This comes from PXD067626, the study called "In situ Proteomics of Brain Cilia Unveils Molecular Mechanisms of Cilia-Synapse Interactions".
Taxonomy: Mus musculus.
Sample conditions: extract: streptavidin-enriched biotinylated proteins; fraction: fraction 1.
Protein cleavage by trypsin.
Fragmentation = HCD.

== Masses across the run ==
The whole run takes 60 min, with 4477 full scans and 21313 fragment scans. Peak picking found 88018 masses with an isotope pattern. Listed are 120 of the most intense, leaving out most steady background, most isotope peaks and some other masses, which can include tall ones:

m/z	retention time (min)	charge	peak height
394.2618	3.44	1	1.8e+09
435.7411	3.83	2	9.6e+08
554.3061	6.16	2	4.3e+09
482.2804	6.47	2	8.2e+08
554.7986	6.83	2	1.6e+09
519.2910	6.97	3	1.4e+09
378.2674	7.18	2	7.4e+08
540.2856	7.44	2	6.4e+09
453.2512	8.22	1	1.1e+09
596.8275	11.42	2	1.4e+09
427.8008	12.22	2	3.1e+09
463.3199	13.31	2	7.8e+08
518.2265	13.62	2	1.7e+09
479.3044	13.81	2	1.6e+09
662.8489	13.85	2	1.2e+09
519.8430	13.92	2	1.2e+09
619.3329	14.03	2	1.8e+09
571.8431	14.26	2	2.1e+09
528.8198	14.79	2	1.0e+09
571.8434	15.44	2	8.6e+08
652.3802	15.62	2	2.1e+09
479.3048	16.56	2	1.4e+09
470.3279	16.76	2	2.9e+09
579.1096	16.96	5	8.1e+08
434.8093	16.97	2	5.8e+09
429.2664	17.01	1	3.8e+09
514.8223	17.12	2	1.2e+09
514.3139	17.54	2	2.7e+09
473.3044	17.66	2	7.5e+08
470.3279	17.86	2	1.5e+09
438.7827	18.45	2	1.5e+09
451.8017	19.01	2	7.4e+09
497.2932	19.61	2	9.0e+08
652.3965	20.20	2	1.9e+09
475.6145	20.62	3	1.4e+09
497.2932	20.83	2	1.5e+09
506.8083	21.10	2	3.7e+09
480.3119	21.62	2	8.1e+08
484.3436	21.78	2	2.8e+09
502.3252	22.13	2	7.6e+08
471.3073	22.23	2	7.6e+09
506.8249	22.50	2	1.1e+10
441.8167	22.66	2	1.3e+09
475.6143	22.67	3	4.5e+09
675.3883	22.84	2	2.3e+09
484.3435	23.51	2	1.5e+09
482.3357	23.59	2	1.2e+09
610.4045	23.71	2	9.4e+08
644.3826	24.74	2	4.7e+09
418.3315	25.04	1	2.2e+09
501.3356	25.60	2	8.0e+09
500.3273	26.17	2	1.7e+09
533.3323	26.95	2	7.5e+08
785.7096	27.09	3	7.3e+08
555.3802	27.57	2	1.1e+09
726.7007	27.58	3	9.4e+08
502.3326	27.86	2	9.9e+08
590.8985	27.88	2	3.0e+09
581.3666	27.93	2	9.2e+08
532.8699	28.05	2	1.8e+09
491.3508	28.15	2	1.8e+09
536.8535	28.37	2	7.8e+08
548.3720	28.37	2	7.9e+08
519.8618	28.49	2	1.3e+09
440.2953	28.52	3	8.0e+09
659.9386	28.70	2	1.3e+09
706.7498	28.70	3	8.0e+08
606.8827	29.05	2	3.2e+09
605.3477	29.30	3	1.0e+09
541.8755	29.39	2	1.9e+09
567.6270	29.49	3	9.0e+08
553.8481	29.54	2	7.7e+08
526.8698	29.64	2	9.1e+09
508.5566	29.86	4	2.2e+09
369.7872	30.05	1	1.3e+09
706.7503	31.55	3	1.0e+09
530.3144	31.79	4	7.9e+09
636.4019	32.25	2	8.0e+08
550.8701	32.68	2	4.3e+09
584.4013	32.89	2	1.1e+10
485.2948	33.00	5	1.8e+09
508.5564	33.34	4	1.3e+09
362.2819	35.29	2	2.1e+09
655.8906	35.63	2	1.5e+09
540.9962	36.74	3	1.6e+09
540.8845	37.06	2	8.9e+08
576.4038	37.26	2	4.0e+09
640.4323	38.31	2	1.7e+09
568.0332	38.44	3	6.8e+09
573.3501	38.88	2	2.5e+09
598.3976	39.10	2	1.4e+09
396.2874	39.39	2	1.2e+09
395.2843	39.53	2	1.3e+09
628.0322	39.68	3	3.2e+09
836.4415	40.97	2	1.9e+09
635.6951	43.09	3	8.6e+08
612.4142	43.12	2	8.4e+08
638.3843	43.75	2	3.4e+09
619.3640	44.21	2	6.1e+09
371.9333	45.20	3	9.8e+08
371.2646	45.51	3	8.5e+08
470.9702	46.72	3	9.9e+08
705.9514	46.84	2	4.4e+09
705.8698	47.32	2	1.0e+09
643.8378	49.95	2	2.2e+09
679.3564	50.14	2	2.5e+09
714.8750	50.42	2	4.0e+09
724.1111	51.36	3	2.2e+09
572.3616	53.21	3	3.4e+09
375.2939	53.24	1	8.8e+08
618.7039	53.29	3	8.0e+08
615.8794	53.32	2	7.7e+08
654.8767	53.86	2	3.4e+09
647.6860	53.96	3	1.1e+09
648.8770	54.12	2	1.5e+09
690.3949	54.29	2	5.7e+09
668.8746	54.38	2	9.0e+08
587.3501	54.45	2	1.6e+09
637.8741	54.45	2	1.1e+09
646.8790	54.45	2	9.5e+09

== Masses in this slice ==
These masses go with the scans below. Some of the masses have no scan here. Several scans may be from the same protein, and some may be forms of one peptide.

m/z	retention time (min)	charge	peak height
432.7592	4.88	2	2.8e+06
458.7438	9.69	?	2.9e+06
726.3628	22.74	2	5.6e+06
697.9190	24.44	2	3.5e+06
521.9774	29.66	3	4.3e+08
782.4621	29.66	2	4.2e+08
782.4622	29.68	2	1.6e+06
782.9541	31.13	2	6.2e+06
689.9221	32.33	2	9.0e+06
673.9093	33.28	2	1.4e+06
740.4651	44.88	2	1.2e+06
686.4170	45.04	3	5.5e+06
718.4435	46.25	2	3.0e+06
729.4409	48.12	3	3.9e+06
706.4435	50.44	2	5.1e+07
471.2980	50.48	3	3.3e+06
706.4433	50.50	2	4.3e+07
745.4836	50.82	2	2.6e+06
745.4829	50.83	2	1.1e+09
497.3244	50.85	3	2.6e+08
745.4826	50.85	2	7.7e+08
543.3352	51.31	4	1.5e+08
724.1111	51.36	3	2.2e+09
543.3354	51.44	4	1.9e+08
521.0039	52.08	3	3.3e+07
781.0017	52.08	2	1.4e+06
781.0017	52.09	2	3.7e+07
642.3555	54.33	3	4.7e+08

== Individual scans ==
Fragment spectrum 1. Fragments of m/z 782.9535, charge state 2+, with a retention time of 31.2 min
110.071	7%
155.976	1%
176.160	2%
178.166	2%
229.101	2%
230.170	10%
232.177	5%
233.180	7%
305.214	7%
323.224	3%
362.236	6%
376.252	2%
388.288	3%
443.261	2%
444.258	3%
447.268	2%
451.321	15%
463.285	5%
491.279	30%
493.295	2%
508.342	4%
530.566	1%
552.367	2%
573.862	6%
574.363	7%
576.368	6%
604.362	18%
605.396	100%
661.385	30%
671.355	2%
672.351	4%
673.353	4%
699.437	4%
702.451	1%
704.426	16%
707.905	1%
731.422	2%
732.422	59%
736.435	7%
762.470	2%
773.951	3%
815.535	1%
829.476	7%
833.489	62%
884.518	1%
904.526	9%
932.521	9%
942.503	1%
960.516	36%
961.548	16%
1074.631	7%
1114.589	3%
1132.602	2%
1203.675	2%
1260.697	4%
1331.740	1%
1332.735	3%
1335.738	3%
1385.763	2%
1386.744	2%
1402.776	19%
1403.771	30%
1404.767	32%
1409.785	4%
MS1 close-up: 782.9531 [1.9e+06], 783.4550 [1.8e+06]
Proposed sequence: (+304.21)-GQ(+0.98)IGAPMPGK(+304.21)
ID confidence: confident, 99%
Matched peaks: y1 +K(+304.21) (451.321); y2 +G (508.342); y3 +P (605.396); y4 +M (736.435); y5 +P (833.489); y6 +A (904.526); y7 +G (961.548); y8 +I (1074.631); y9 +Q(+0.98) (1203.675); b1 +(+304.21)-G (362.236); b2 +Q(+0.98) (491.279); b3 +I (604.362); b4 +G (661.385); b5 +A (732.422); b6 +P (829.476); b7 +M (960.516); b9 +PG (1114.589); y6-NH3 2+ (444.258); b7-H2O (942.503); a2 (463.285); a3 (576.368); a5 (704.426); a7 (932.521); precursor-H2O 2+ (773.951); internal PM (229.101); intact tag (305.214)

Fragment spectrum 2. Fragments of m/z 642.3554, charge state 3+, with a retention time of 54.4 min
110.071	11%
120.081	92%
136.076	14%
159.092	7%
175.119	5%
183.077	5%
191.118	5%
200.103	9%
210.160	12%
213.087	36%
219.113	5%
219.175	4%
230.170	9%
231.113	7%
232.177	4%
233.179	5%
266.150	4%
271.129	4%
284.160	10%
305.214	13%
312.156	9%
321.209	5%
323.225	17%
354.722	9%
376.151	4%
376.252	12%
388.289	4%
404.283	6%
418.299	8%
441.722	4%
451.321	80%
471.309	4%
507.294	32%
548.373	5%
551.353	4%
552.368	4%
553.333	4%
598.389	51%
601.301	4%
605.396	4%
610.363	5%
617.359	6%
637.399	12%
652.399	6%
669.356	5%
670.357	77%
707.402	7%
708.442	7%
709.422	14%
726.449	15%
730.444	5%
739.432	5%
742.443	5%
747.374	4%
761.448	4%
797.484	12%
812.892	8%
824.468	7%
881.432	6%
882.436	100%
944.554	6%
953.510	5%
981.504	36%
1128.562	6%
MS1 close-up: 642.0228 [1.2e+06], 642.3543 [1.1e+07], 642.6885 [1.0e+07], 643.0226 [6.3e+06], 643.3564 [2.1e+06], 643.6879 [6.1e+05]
Proposed sequence: (+304.21)-AMYPDVFAQFK(+304.21)
ID confidence: confident, 99%
Matched peaks: y1 +K(+304.21) (451.321); y2 +F (598.389); y3 +Q (726.449); y4 +A (797.484); y5 +F (944.554); b1 +(+304.21)-A (376.252); b2 +M (507.294); b3 +Y (670.357); b5 +PD (882.436); b6 +V (981.504); y3-H2O (708.442); y3-NH3 (709.422); a6 (953.510); internal FA-CO (191.118); internal AQ (200.103); internal PD (213.087); internal FA (219.113); internal PDV (312.156); internal YPD (376.151); imm F (120.081); imm Y (136.076); intact tag (305.214)

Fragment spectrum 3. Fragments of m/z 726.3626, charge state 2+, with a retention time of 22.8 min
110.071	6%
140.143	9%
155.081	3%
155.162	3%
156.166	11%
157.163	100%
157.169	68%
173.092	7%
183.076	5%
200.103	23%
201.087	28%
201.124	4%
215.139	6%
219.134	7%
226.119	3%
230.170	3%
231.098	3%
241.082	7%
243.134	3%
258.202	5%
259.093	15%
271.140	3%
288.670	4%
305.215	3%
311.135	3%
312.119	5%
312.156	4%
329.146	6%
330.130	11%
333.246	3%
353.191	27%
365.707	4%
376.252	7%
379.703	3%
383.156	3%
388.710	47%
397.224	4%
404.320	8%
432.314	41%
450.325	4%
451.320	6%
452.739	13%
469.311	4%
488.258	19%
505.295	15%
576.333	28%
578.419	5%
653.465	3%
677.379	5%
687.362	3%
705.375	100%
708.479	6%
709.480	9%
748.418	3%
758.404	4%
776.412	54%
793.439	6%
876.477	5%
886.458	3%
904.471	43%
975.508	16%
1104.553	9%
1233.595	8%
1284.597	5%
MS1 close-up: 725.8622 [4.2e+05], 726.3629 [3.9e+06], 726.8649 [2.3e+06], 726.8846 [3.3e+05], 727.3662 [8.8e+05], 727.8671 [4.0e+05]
Proposed sequence: (+304.21)-AEAEAQAEELS
ID confidence: confident, 99%
Matched peaks: y2 +LS (219.134); b1 +(+304.21)-A (376.252); b2 +E (505.295); b3 +A (576.333); b4 +E (705.375); b5 +A (776.412); b6 +Q (904.471); b7 +A (975.508); b8 +E (1104.553); b9 +E (1233.595); y2-H2O (201.124); b4-H2O (687.362); b5-H2O (758.404); b6-H2O (886.458); a4 (677.379); a5 (748.418); a6 (876.477); internal AQA (271.140); internal EAQ-H2O (311.135); internal EAE-H2O (312.119); internal EAQ (329.146); internal EAE (330.130); intact tag (305.215)

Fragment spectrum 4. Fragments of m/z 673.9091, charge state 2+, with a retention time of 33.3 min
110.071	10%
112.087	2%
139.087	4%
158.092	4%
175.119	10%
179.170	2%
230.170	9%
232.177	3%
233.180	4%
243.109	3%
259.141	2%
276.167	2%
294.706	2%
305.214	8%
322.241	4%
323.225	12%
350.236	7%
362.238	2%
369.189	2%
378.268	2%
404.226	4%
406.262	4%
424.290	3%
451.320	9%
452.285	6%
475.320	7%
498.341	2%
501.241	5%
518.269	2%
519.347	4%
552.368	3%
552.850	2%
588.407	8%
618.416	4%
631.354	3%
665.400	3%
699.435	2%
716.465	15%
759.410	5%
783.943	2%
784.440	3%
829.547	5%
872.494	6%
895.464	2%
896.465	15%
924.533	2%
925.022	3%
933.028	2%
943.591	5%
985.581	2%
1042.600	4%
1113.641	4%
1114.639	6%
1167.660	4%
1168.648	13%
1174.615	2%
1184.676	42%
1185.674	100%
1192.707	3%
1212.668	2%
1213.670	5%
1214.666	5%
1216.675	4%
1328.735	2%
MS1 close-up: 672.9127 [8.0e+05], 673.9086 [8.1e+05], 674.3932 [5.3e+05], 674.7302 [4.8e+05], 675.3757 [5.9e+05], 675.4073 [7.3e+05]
Proposed sequence: (+304.21)-GLLQLNQTR
ID confidence: confident, 99%
Matched peaks: y1 +R (175.119); y2 +T (276.167); y3 +Q (404.226); y4 +N (518.269); y5 +L (631.354); y6 +Q (759.410); y7 +L (872.494); y8 +L (985.581); b1 +(+304.21)-G (362.238); b2 +L (475.320); b3 +L (588.407); b4 +Q (716.465); b5 +L (829.547); b6 +N (943.591); y1-NH3 (158.092); y2-NH3 (259.141); y4-NH3 (501.241); b4-NH3 (699.435); precursor-NH3 2+ (665.400); imm R-NH3 (112.087); intact tag (305.214)

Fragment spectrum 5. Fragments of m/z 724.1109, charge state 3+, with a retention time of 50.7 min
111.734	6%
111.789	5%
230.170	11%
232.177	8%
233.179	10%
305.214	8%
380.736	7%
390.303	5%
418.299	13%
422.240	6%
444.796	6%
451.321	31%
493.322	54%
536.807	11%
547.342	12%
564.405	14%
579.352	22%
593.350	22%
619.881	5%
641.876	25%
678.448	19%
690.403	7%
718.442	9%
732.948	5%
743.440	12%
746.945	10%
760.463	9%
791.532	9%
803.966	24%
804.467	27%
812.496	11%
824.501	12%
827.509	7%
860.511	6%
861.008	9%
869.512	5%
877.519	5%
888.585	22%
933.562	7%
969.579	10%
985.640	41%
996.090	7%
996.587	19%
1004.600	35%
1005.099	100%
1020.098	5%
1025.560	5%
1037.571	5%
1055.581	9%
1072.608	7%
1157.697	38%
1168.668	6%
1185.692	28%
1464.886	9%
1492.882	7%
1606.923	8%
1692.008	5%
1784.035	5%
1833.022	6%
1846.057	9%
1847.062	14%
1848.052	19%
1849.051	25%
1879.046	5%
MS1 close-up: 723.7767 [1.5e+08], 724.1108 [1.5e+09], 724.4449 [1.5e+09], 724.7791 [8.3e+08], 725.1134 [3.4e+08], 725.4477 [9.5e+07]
Proposed sequence: (+304.21)-IEGRPGASLPPLNLK(+304.21)
ID confidence: confident, 99%
Matched peaks: y1 +K(+304.21) (451.321); y2 +L (564.405); y3 +N (678.448); y4 +L (791.532); y5 +P (888.585); y5 2+ (444.796); y6 +P (985.640); y6 2+ (493.322); y13 2+ (812.496); b1 +(+304.21)-I (418.299); b2 +E (547.342); b4 +GR (760.463); b4 2+ (380.736); b8 (1072.608); b8 2+ (536.807); b9 +L (1185.692); b9 2+ (593.350); b10 2+ +P (641.876); b11 2+ +P (690.403); b12 +L (1492.882); b12 2+ (746.945); b13 +N (1606.923); b13 2+ (803.966); b14 2+ +L (860.511); b4-NH3 (743.440); b8-NH3 (1055.581); b9-NH3 (1168.668); a1 (390.303); a9 (1157.697); a12 (1464.886); precursor-NH3 3+ (718.442); internal PPLN (422.240); intact tag (305.214); b13 2+ isotope (804.467); b14 2+ isotope (861.008)

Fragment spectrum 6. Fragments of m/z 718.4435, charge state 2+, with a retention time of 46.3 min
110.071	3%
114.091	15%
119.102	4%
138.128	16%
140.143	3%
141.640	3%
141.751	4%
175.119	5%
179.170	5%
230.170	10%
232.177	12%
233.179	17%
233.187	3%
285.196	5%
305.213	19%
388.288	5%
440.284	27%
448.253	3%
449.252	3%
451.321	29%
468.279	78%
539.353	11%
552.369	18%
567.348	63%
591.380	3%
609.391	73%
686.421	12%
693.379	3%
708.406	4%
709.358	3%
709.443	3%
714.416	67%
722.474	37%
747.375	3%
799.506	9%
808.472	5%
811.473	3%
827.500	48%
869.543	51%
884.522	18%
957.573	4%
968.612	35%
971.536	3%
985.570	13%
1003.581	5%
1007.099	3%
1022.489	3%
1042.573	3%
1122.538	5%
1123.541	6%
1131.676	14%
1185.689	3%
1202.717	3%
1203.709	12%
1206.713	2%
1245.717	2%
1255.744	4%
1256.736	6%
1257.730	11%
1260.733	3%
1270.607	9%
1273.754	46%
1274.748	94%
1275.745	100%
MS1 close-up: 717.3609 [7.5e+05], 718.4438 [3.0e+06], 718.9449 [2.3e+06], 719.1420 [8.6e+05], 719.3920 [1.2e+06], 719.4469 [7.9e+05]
Proposed sequence: (+304.21)-YVFLGTK(+304.21)
ID confidence: confident, 99%
Matched peaks: y1 +K(+304.21) (451.321); y2 +T (552.369); y3 +G (609.391); y4 +L (722.474); y5 +F (869.543); y6 +V (968.612); b1 +(+304.21)-Y (468.279); b2 +V (567.348); b3 +F (714.416); b4 +L (827.500); b5 +G (884.522); b6 +T (985.570); y3-H2O (591.380); a1 (440.284); a2 (539.353); a3 (686.421); a4 (799.506); a6 (957.573); precursor-H2O 2+ (709.443); intact tag (305.213)

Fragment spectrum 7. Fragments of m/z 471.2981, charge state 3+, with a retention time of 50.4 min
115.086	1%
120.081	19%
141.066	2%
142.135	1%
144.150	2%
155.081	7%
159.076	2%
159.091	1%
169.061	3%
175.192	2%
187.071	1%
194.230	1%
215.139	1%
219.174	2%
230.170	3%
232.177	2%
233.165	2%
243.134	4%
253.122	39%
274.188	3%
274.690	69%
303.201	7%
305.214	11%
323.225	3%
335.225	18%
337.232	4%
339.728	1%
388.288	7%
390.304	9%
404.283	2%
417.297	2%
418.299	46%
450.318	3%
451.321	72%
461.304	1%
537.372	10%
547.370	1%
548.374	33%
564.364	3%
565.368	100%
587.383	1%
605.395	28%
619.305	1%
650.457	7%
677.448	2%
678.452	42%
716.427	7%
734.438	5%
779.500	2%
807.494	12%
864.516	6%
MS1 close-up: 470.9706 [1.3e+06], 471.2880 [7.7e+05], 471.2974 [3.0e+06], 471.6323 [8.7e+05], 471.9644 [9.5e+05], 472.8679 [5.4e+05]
Proposed sequence: (+304.21)-LFLQ(+0.98)GPK(+304.21)
ID confidence: confident, 99%
Matched peaks: y1 +K(+304.21) (451.321); y2 +P (548.374); y2 2+ (274.690); y3 +G (605.395); y3 2+ (303.201); y4 +Q(+0.98) (734.438); b1 +(+304.21)-L (418.299); b2 +F (565.368); b3 +L (678.452); b4 +Q(+0.98) (807.494); b5 +G (864.516); y3-H2O (587.383); y4-H2O (716.427); a1 (390.304); a2 (537.372); a3 (650.457); a4 (779.500); internal GP (155.081); internal Q(+0.98)G-CO (159.076); internal Q(+0.98)G (187.071); internal LQ(+0.98)-CO (215.139); internal LQ(+0.98) (243.134); imm F (120.081); intact tag (305.214)

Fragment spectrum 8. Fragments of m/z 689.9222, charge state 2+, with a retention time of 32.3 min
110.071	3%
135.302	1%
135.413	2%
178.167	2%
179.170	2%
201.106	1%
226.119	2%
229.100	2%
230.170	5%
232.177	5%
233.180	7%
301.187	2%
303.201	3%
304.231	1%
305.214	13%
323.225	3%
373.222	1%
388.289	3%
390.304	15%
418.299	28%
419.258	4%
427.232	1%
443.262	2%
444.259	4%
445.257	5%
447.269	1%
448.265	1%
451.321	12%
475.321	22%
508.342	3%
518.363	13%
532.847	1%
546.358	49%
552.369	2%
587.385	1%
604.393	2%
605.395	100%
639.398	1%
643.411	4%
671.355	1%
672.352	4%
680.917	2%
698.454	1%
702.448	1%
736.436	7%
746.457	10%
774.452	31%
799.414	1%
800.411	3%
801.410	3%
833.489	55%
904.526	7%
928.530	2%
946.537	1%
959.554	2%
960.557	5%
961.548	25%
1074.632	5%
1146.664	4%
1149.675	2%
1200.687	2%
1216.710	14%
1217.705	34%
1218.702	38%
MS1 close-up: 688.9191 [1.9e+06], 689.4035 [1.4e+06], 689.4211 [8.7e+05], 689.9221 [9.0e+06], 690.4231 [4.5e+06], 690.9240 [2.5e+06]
Against scan 1, the neutral mass is about 186.06 Da lighter. Recurring here: scan 1's y1, y2, y3, y4, y5, y6 and y7. Moved by the same mass: scan 1's b3 to 418.299 (b1 here), b4 to 475.321 (b2 here), b5 to 546.358 (b3 here), b6 to 643.411 (b4 here), b7 to 774.452 (b5 here).
Proposed sequence: (+304.21)-IGAPMPGK(+304.21)
ID confidence: confident, 99%
Matched peaks: y1 +K(+304.21) (451.321); y2 +G (508.342); y3 +P (605.395); y4 +M (736.436); y5 +P (833.489); y6 +A (904.526); y7 +G (961.548); b1 +(+304.21)-I (418.299); b2 +G (475.321); b3 +A (546.358); b4 +P (643.411); b5 +M (774.452); b7 +PG (928.530); y3-H2O (587.385); a1 (390.304); a3 (518.363); a5 (746.457); precursor-H2O 2+ (680.917); internal PM-CO (201.106); internal GAP (226.119); internal PM (229.100); intact tag (305.214)

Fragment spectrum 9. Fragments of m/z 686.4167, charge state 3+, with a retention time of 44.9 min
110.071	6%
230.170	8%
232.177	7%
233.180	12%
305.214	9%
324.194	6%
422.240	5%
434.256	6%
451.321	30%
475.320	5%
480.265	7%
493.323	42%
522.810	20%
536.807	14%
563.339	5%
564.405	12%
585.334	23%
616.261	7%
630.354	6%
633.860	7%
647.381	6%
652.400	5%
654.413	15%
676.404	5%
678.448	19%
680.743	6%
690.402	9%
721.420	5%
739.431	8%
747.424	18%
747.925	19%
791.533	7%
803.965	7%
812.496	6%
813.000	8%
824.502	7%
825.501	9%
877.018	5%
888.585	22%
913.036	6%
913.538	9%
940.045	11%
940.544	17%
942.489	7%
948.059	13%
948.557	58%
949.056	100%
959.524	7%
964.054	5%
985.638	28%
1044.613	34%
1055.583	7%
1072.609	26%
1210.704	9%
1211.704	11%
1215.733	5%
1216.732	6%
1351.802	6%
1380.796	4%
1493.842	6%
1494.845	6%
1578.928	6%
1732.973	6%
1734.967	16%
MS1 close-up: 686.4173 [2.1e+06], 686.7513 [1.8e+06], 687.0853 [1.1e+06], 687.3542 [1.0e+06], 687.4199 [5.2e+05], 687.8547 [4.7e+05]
Against scan 5, this peptide measures about 113.08 Da lighter. Recurring here: that scan's y1, y2, y3, y4, y5, y6, y6 2+ and y13 2+. Moved by the same mass, divided by the ion's charge: that scan's b2 to 434.256 (b1 here), b4 to 647.381 (b3 here), b4 2+ to 324.194 (b3 2+ here), b8 to 959.524 (b7 here), b8 2+ to 480.265 (b7 2+ here).
Proposed sequence: (+304.21)-EGRPGASLPPLNLK(+304.21)
ID confidence: confident, 99%
Matched peaks: y1 +K(+304.21) (451.321); y2 +L (564.405); y3 +N (678.448); y4 +L (791.533); y5 +P (888.585); y6 +P (985.638); y6 2+ (493.323); y13 2+ (812.496); b1 +(+304.21)-E (434.256); b3 +GR (647.381); b3 2+ (324.194); b7 (959.524); b7 2+ (480.265); b8 +L (1072.609); b8 2+ (536.807); b9 2+ +P (585.334); b10 2+ +P (633.860); b11 2+ +L (690.402); b12 +N (1493.842); b12 2+ (747.424); b13 2+ +L (803.965); b3-NH3 (630.354); b7-NH3 (942.489); b8-NH3 (1055.583); a8 (1044.613); precursor-NH3 3+ (680.743); internal PPLN (422.240); intact tag (305.214); b12 2+ isotope (747.925); y13 2+ isotope (813.000); b12 isotope (1494.845)

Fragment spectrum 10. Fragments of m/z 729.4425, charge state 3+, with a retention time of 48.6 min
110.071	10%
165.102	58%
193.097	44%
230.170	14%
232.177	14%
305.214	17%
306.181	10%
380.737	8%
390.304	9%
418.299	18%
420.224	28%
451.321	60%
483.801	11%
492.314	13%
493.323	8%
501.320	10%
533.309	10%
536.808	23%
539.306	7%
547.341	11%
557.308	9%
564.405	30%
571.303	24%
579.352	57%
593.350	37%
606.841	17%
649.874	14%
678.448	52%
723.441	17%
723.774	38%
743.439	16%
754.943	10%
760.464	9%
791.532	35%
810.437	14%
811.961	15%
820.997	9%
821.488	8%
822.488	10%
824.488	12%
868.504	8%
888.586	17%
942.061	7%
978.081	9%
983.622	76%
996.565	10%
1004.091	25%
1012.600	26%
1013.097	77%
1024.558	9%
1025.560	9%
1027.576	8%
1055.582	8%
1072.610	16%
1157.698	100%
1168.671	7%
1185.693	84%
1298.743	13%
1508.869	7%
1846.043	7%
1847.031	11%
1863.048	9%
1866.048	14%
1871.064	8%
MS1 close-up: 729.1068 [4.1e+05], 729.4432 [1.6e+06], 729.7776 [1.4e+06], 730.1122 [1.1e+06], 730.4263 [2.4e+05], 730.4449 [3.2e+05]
Against scan 5, this peptide measures about 15.99 Da heavier. The peaks in common include scan 5's b8 2+, b9, b9 2+, y1, y2, y3, y4 and y5. Shifted by that mass, divided by the ion's charge: scan 5's b10 2+ to 649.874, b12 to 1508.869, b12 2+ to 754.943, b13 2+ to 811.961, b14 2+ to 868.504.
Proposed sequence: (+304.21)-IEGRPGASLP(+15.99)PLNLK(+304.21)
ID confidence: probable, 90%
Matched peaks: y1 +K(+304.21) (451.321); y2 +L (564.405); y3 +N (678.448); y4 +L (791.532); y5 +P (888.586); y6 2+ +P(+15.99) (501.320); b1 +(+304.21)-I (418.299); b2 +E (547.341); b4 +GR (760.464); b4 2+ (380.737); b8 (1072.610); b8 2+ (536.808); b9 +L (1185.693); b9 2+ (593.350); b10 +P(+15.99) (1298.743); b10 2+ (649.874); b12 +PL (1508.869); b12 2+ (754.943); b13 2+ +N (811.961); b14 2+ +L (868.504); b4-NH3 (743.439); b8-NH3 (1055.582); b9-NH3 (1168.671); a1 (390.304); a9 (1157.698); precursor-H2O 3+ (723.441); precursor-NH3 3+ (723.774); intact tag (305.214)

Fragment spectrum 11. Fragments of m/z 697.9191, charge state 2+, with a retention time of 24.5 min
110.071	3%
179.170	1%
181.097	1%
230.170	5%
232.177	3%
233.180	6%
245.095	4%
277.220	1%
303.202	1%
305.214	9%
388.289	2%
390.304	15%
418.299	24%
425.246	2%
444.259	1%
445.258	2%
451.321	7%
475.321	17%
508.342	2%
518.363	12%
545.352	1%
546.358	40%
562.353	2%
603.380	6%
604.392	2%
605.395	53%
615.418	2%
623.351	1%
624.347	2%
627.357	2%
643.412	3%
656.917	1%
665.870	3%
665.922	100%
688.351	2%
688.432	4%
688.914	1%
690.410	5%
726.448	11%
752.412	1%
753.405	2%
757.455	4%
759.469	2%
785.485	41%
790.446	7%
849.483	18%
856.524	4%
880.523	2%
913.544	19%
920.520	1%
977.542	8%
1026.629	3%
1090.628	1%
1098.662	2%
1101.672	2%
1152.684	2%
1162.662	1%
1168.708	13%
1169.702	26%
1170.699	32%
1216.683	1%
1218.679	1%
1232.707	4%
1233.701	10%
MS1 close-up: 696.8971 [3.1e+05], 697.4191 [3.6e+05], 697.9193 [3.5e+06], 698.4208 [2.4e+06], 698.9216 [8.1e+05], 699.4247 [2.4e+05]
Compared with scan 8, the neutral mass is about 15.99 Da heavier. Recurring here: that scan's b1, b2, b3, b4, y1, y2 and y3. Moved by the same mass: scan 8's b5 to 790.446, y5 to 849.483, y6 to 920.520, y7 to 977.542.
Proposed sequence: (+304.21)-IGAPM(+15.99)PGK(+304.21)
ID confidence: confident, 98%
Matched peaks: y1 +K(+304.21) (451.321); y2 +G (508.342); y3 +P (605.395); y5 +PM(+15.99) (849.483); y5 2+ (425.246); y6 +A (920.520); y7 +G (977.542); b1 +(+304.21)-I (418.299); b2 +G (475.321); b3 +A (546.358); b4 +P (643.412); b5 +M(+15.99) (790.446); y4-CH4SO (688.432); y5-CH4SO (785.485); y6-CH4SO (856.524); y7-CH4SO (913.544); b5-CH4SO (726.448); b7-CH4SO (880.523); a1 (390.304); a3 (518.363); a4 (615.418); precursor-CH4SO 2+ (665.922); precursor-H2O 2+ (688.914); intact tag (305.214)

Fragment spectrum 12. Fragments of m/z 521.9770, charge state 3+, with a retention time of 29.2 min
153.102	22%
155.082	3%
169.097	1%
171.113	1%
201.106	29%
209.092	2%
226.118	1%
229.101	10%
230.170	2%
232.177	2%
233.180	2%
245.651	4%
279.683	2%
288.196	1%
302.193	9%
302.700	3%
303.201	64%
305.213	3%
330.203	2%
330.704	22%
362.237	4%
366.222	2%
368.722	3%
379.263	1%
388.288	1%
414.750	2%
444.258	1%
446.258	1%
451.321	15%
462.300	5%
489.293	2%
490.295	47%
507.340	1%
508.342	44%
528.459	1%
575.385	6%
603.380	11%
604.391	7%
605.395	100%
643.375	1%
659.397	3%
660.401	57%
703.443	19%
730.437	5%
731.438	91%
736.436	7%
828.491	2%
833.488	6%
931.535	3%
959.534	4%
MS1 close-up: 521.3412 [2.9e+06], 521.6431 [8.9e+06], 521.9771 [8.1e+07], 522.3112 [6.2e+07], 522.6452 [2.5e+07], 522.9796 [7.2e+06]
Relative to scan 1, this peptide measures about 0.98 Da lighter. Recurring here: scan 1's b1, y1, y2, y3, y4 and y5. Moved by the same mass: scan 1's b2 to 490.295, b3 to 603.380, b4 to 660.401, b5 to 731.438, b6 to 828.491.
Proposed sequence: (+304.21)-GQIGAPMPGK(+304.21)
ID confidence: confident, 99%
Matched peaks: y1 +K(+304.21) (451.321); y2 +G (508.342); y3 +P (605.395); y3 2+ (303.201); y4 +M (736.436); y4 2+ (368.722); y5 +P (833.488); b1 +(+304.21)-G (362.237); b2 +Q (490.295); b3 +I (603.380); b4 +G (660.401); b5 +A (731.438); b6 +P (828.491); b7 +M (959.534); y6-NH3 2+ (444.258); b4-NH3 (643.375); a2 (462.300); a3 (575.385); a5 (703.443); a7 (931.535); internal PG (155.082); internal AP (169.097); internal IG (171.113); internal PM-CO (201.106); internal GAP (226.118); internal PM (229.101); intact tag (305.213)

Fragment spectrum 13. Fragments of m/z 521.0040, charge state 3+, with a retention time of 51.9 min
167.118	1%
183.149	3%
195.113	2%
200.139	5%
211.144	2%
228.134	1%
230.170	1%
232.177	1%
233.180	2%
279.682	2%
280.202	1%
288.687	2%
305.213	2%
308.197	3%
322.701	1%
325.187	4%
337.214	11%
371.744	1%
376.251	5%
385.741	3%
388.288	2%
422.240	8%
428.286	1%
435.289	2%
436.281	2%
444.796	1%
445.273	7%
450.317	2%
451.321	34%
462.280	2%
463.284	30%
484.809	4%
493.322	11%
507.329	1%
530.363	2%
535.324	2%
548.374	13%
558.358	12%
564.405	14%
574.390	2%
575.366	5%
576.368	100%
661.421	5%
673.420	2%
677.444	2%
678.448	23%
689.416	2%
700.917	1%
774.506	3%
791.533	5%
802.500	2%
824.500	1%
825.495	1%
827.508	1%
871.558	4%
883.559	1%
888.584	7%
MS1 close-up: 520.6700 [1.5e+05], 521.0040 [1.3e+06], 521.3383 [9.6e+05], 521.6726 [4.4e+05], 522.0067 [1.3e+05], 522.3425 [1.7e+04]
Against scan 9, this peptide measures about 496.24 Da lighter. Shared peaks include scan 9's y1, y2, y3, y4, y5 and y6 2+. Shifted by that mass: scan 9's b7 to 463.284 (b2 here), b8 to 576.368 (b3 here).
Proposed sequence: (+304.21)-ASLPPLNLK(+304.21)
ID confidence: confident, 99%
Matched peaks: y1 +K(+304.21) (451.321); y2 +L (564.405); y3 +N (678.448); y4 +L (791.533); y5 +P (888.584); y5 2+ (444.796); y6 2+ +P (493.322); b1 +(+304.21)-A (376.251); b2 +S (463.284); b3 +L (576.368); b4 +P (673.420); b6 +PL (883.559); y3-NH3 (661.421); y4-NH3 (774.506); y5-NH3 (871.558); y5-NH3 2+ (436.281); y6-NH3 2+ (484.809); b2-H2O (445.273); b3-H2O (558.358); a2 (435.289); a3 (548.374); internal PP-CO (167.118); internal LP-CO (183.149); internal PP (195.113); internal LN-CO (200.139); internal LP (211.144); internal LN (228.134); internal LPP (308.197); internal PLN (325.187); internal PPLN (422.240); internal PPLNL (535.324); intact tag (305.213)

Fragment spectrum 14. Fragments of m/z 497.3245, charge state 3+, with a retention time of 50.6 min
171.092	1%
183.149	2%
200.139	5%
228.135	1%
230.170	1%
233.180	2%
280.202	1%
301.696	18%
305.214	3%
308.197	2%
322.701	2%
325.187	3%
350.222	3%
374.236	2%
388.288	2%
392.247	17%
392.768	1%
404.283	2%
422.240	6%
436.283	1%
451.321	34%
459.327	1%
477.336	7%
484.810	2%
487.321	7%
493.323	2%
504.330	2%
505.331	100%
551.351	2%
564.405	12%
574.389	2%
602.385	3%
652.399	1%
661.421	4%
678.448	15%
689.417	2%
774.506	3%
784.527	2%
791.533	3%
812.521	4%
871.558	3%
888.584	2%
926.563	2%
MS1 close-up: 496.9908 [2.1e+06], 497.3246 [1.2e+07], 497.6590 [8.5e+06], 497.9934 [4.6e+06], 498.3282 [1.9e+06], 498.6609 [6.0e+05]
Compared with scan 13, this peptide measures about 71.04 Da lighter. The peaks in common include that scan's y1, y2, y3, y4, y5 and y6 2+. Shifted by that mass: that scan's b2 to 392.247 (b1 here), b3 to 505.331 (b2 here), b4 to 602.385 (b3 here), b6 to 812.521 (b5 here).
Proposed sequence: (+304.21)-SLPPLNLK(+304.21)
ID confidence: confident, 99%
Matched peaks: y1 +K(+304.21) (451.321); y2 +L (564.405); y3 +N (678.448); y4 +L (791.533); y5 +P (888.584); y6 2+ +P (493.323); b1 +(+304.21)-S (392.247); b2 +L (505.331); b3 +P (602.385); b5 +PL (812.521); b6 +N (926.563); y3-NH3 (661.421); y4-NH3 (774.506); y5-NH3 (871.558); y5-NH3 2+ (436.283); y6-NH3 2+ (484.810); b2-H2O (487.321); a2 (477.336); a3 (574.389); a5 (784.527); internal LN-CO (200.139); internal LN (228.135); internal LPP (308.197); internal PLN (325.187); internal PPLN (422.240); intact tag (305.214)

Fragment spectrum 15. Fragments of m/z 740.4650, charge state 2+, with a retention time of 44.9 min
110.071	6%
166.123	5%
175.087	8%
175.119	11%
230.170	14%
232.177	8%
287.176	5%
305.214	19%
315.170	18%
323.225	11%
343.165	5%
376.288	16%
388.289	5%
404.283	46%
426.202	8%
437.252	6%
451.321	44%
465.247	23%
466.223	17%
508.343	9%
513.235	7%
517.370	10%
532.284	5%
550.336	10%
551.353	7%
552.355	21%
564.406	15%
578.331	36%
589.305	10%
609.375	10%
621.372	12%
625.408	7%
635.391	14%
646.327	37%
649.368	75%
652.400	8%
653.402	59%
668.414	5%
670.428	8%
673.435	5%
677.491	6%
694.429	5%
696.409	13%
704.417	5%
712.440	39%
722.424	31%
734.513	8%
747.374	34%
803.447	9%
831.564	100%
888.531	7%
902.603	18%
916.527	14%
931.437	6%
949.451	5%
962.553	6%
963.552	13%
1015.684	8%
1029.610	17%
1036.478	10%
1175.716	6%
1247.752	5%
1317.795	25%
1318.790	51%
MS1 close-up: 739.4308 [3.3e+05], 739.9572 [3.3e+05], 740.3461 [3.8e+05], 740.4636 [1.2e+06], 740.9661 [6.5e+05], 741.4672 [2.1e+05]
Proposed sequence: (+304.21)-C(+57.02)LAPGLIK(+304.21)
ID confidence: confident, 99%
Matched peaks: y1 +K(+304.21) (451.321); y2 +I (564.406); y3 +L (677.491); y4 +G (734.513); y5 +P (831.564); y6 +A (902.603); y7 +L (1015.684); y7 2+ (508.343); b1 +(+304.21)-C(+57.02) (465.247); b2 +L (578.331); b3 +A (649.368); b5 +PG (803.447); b6 +L (916.527); b7 +I (1029.610); a1 (437.252); a2 (550.336); a3 (621.372); a6 (888.531); intact tag (305.214)

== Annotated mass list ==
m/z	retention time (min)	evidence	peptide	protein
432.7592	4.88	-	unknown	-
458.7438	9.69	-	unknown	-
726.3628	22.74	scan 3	(+304.21)-AEAEAQAEELS	Pc
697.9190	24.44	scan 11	(+304.21)-IGAPM(+15.99)PGK(+304.21)	Pc
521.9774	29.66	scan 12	(+304.21)-GQIGAPMPGK(+304.21)	Pc
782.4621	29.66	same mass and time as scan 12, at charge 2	(+304.21)-GQIGAPMPGK(+304.21)	Pc
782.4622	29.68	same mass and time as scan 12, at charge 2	(+304.21)-GQIGAPMPGK(+304.21)	Pc
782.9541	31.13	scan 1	(+304.21)-GQ(+0.98)IGAPMPGK(+304.21)	Pc
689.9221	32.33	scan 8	(+304.21)-IGAPMPGK(+304.21)	Pc
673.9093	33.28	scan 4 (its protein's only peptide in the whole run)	(+304.21)-GLLQLNQTR	L3hypdh (rests on one peptide)
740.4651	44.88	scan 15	(+304.21)-C(+57.02)LAPGLIK(+304.21)	Dhrs4
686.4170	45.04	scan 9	(+304.21)-EGRPGASLPPLNLK(+304.21)	Pc
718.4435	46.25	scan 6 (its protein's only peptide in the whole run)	(+304.21)-YVFLGTK(+304.21)	Mep1a (rests on one peptide)
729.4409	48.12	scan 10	(+304.21)-IEGRPGASLP(+15.99)PLNLK(+304.21)	Pc
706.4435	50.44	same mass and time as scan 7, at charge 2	(+304.21)-LFLQ(+0.98)GPK(+304.21)	Pc
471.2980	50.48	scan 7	(+304.21)-LFLQ(+0.98)GPK(+304.21)	Pc
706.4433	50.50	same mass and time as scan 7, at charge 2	(+304.21)-LFLQ(+0.98)GPK(+304.21)	Pc
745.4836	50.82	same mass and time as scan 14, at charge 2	(+304.21)-SLPPLNLK(+304.21)	Pc
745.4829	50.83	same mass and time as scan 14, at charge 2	(+304.21)-SLPPLNLK(+304.21)	Pc
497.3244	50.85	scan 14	(+304.21)-SLPPLNLK(+304.21)	Pc
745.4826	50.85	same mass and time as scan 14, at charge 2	(+304.21)-SLPPLNLK(+304.21)	Pc
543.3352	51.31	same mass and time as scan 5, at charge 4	(+304.21)-IEGRPGASLPPLNLK(+304.21)	Pc
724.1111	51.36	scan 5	(+304.21)-IEGRPGASLPPLNLK(+304.21)	Pc
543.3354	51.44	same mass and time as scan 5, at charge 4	(+304.21)-IEGRPGASLPPLNLK(+304.21)	Pc
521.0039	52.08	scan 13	(+304.21)-ASLPPLNLK(+304.21)	Pc
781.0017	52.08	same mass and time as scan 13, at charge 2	(+304.21)-ASLPPLNLK(+304.21)	Pc
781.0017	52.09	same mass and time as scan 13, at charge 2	(+304.21)-ASLPPLNLK(+304.21)	Pc
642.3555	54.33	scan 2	(+304.21)-AMYPDVFAQFK(+304.21)	Pc

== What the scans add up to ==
- Scans 1, 2, 3, 5, 7, 8, 9, 10, 11, 12, 13 and 14: 9 peptides of Pyruvate carboxylase, mitochondrial (Pc, Q05920). These scans cover residues 929-939, 974-988, 1011-1021, 1037-1043 and 1110-1119 of its 1178 residues.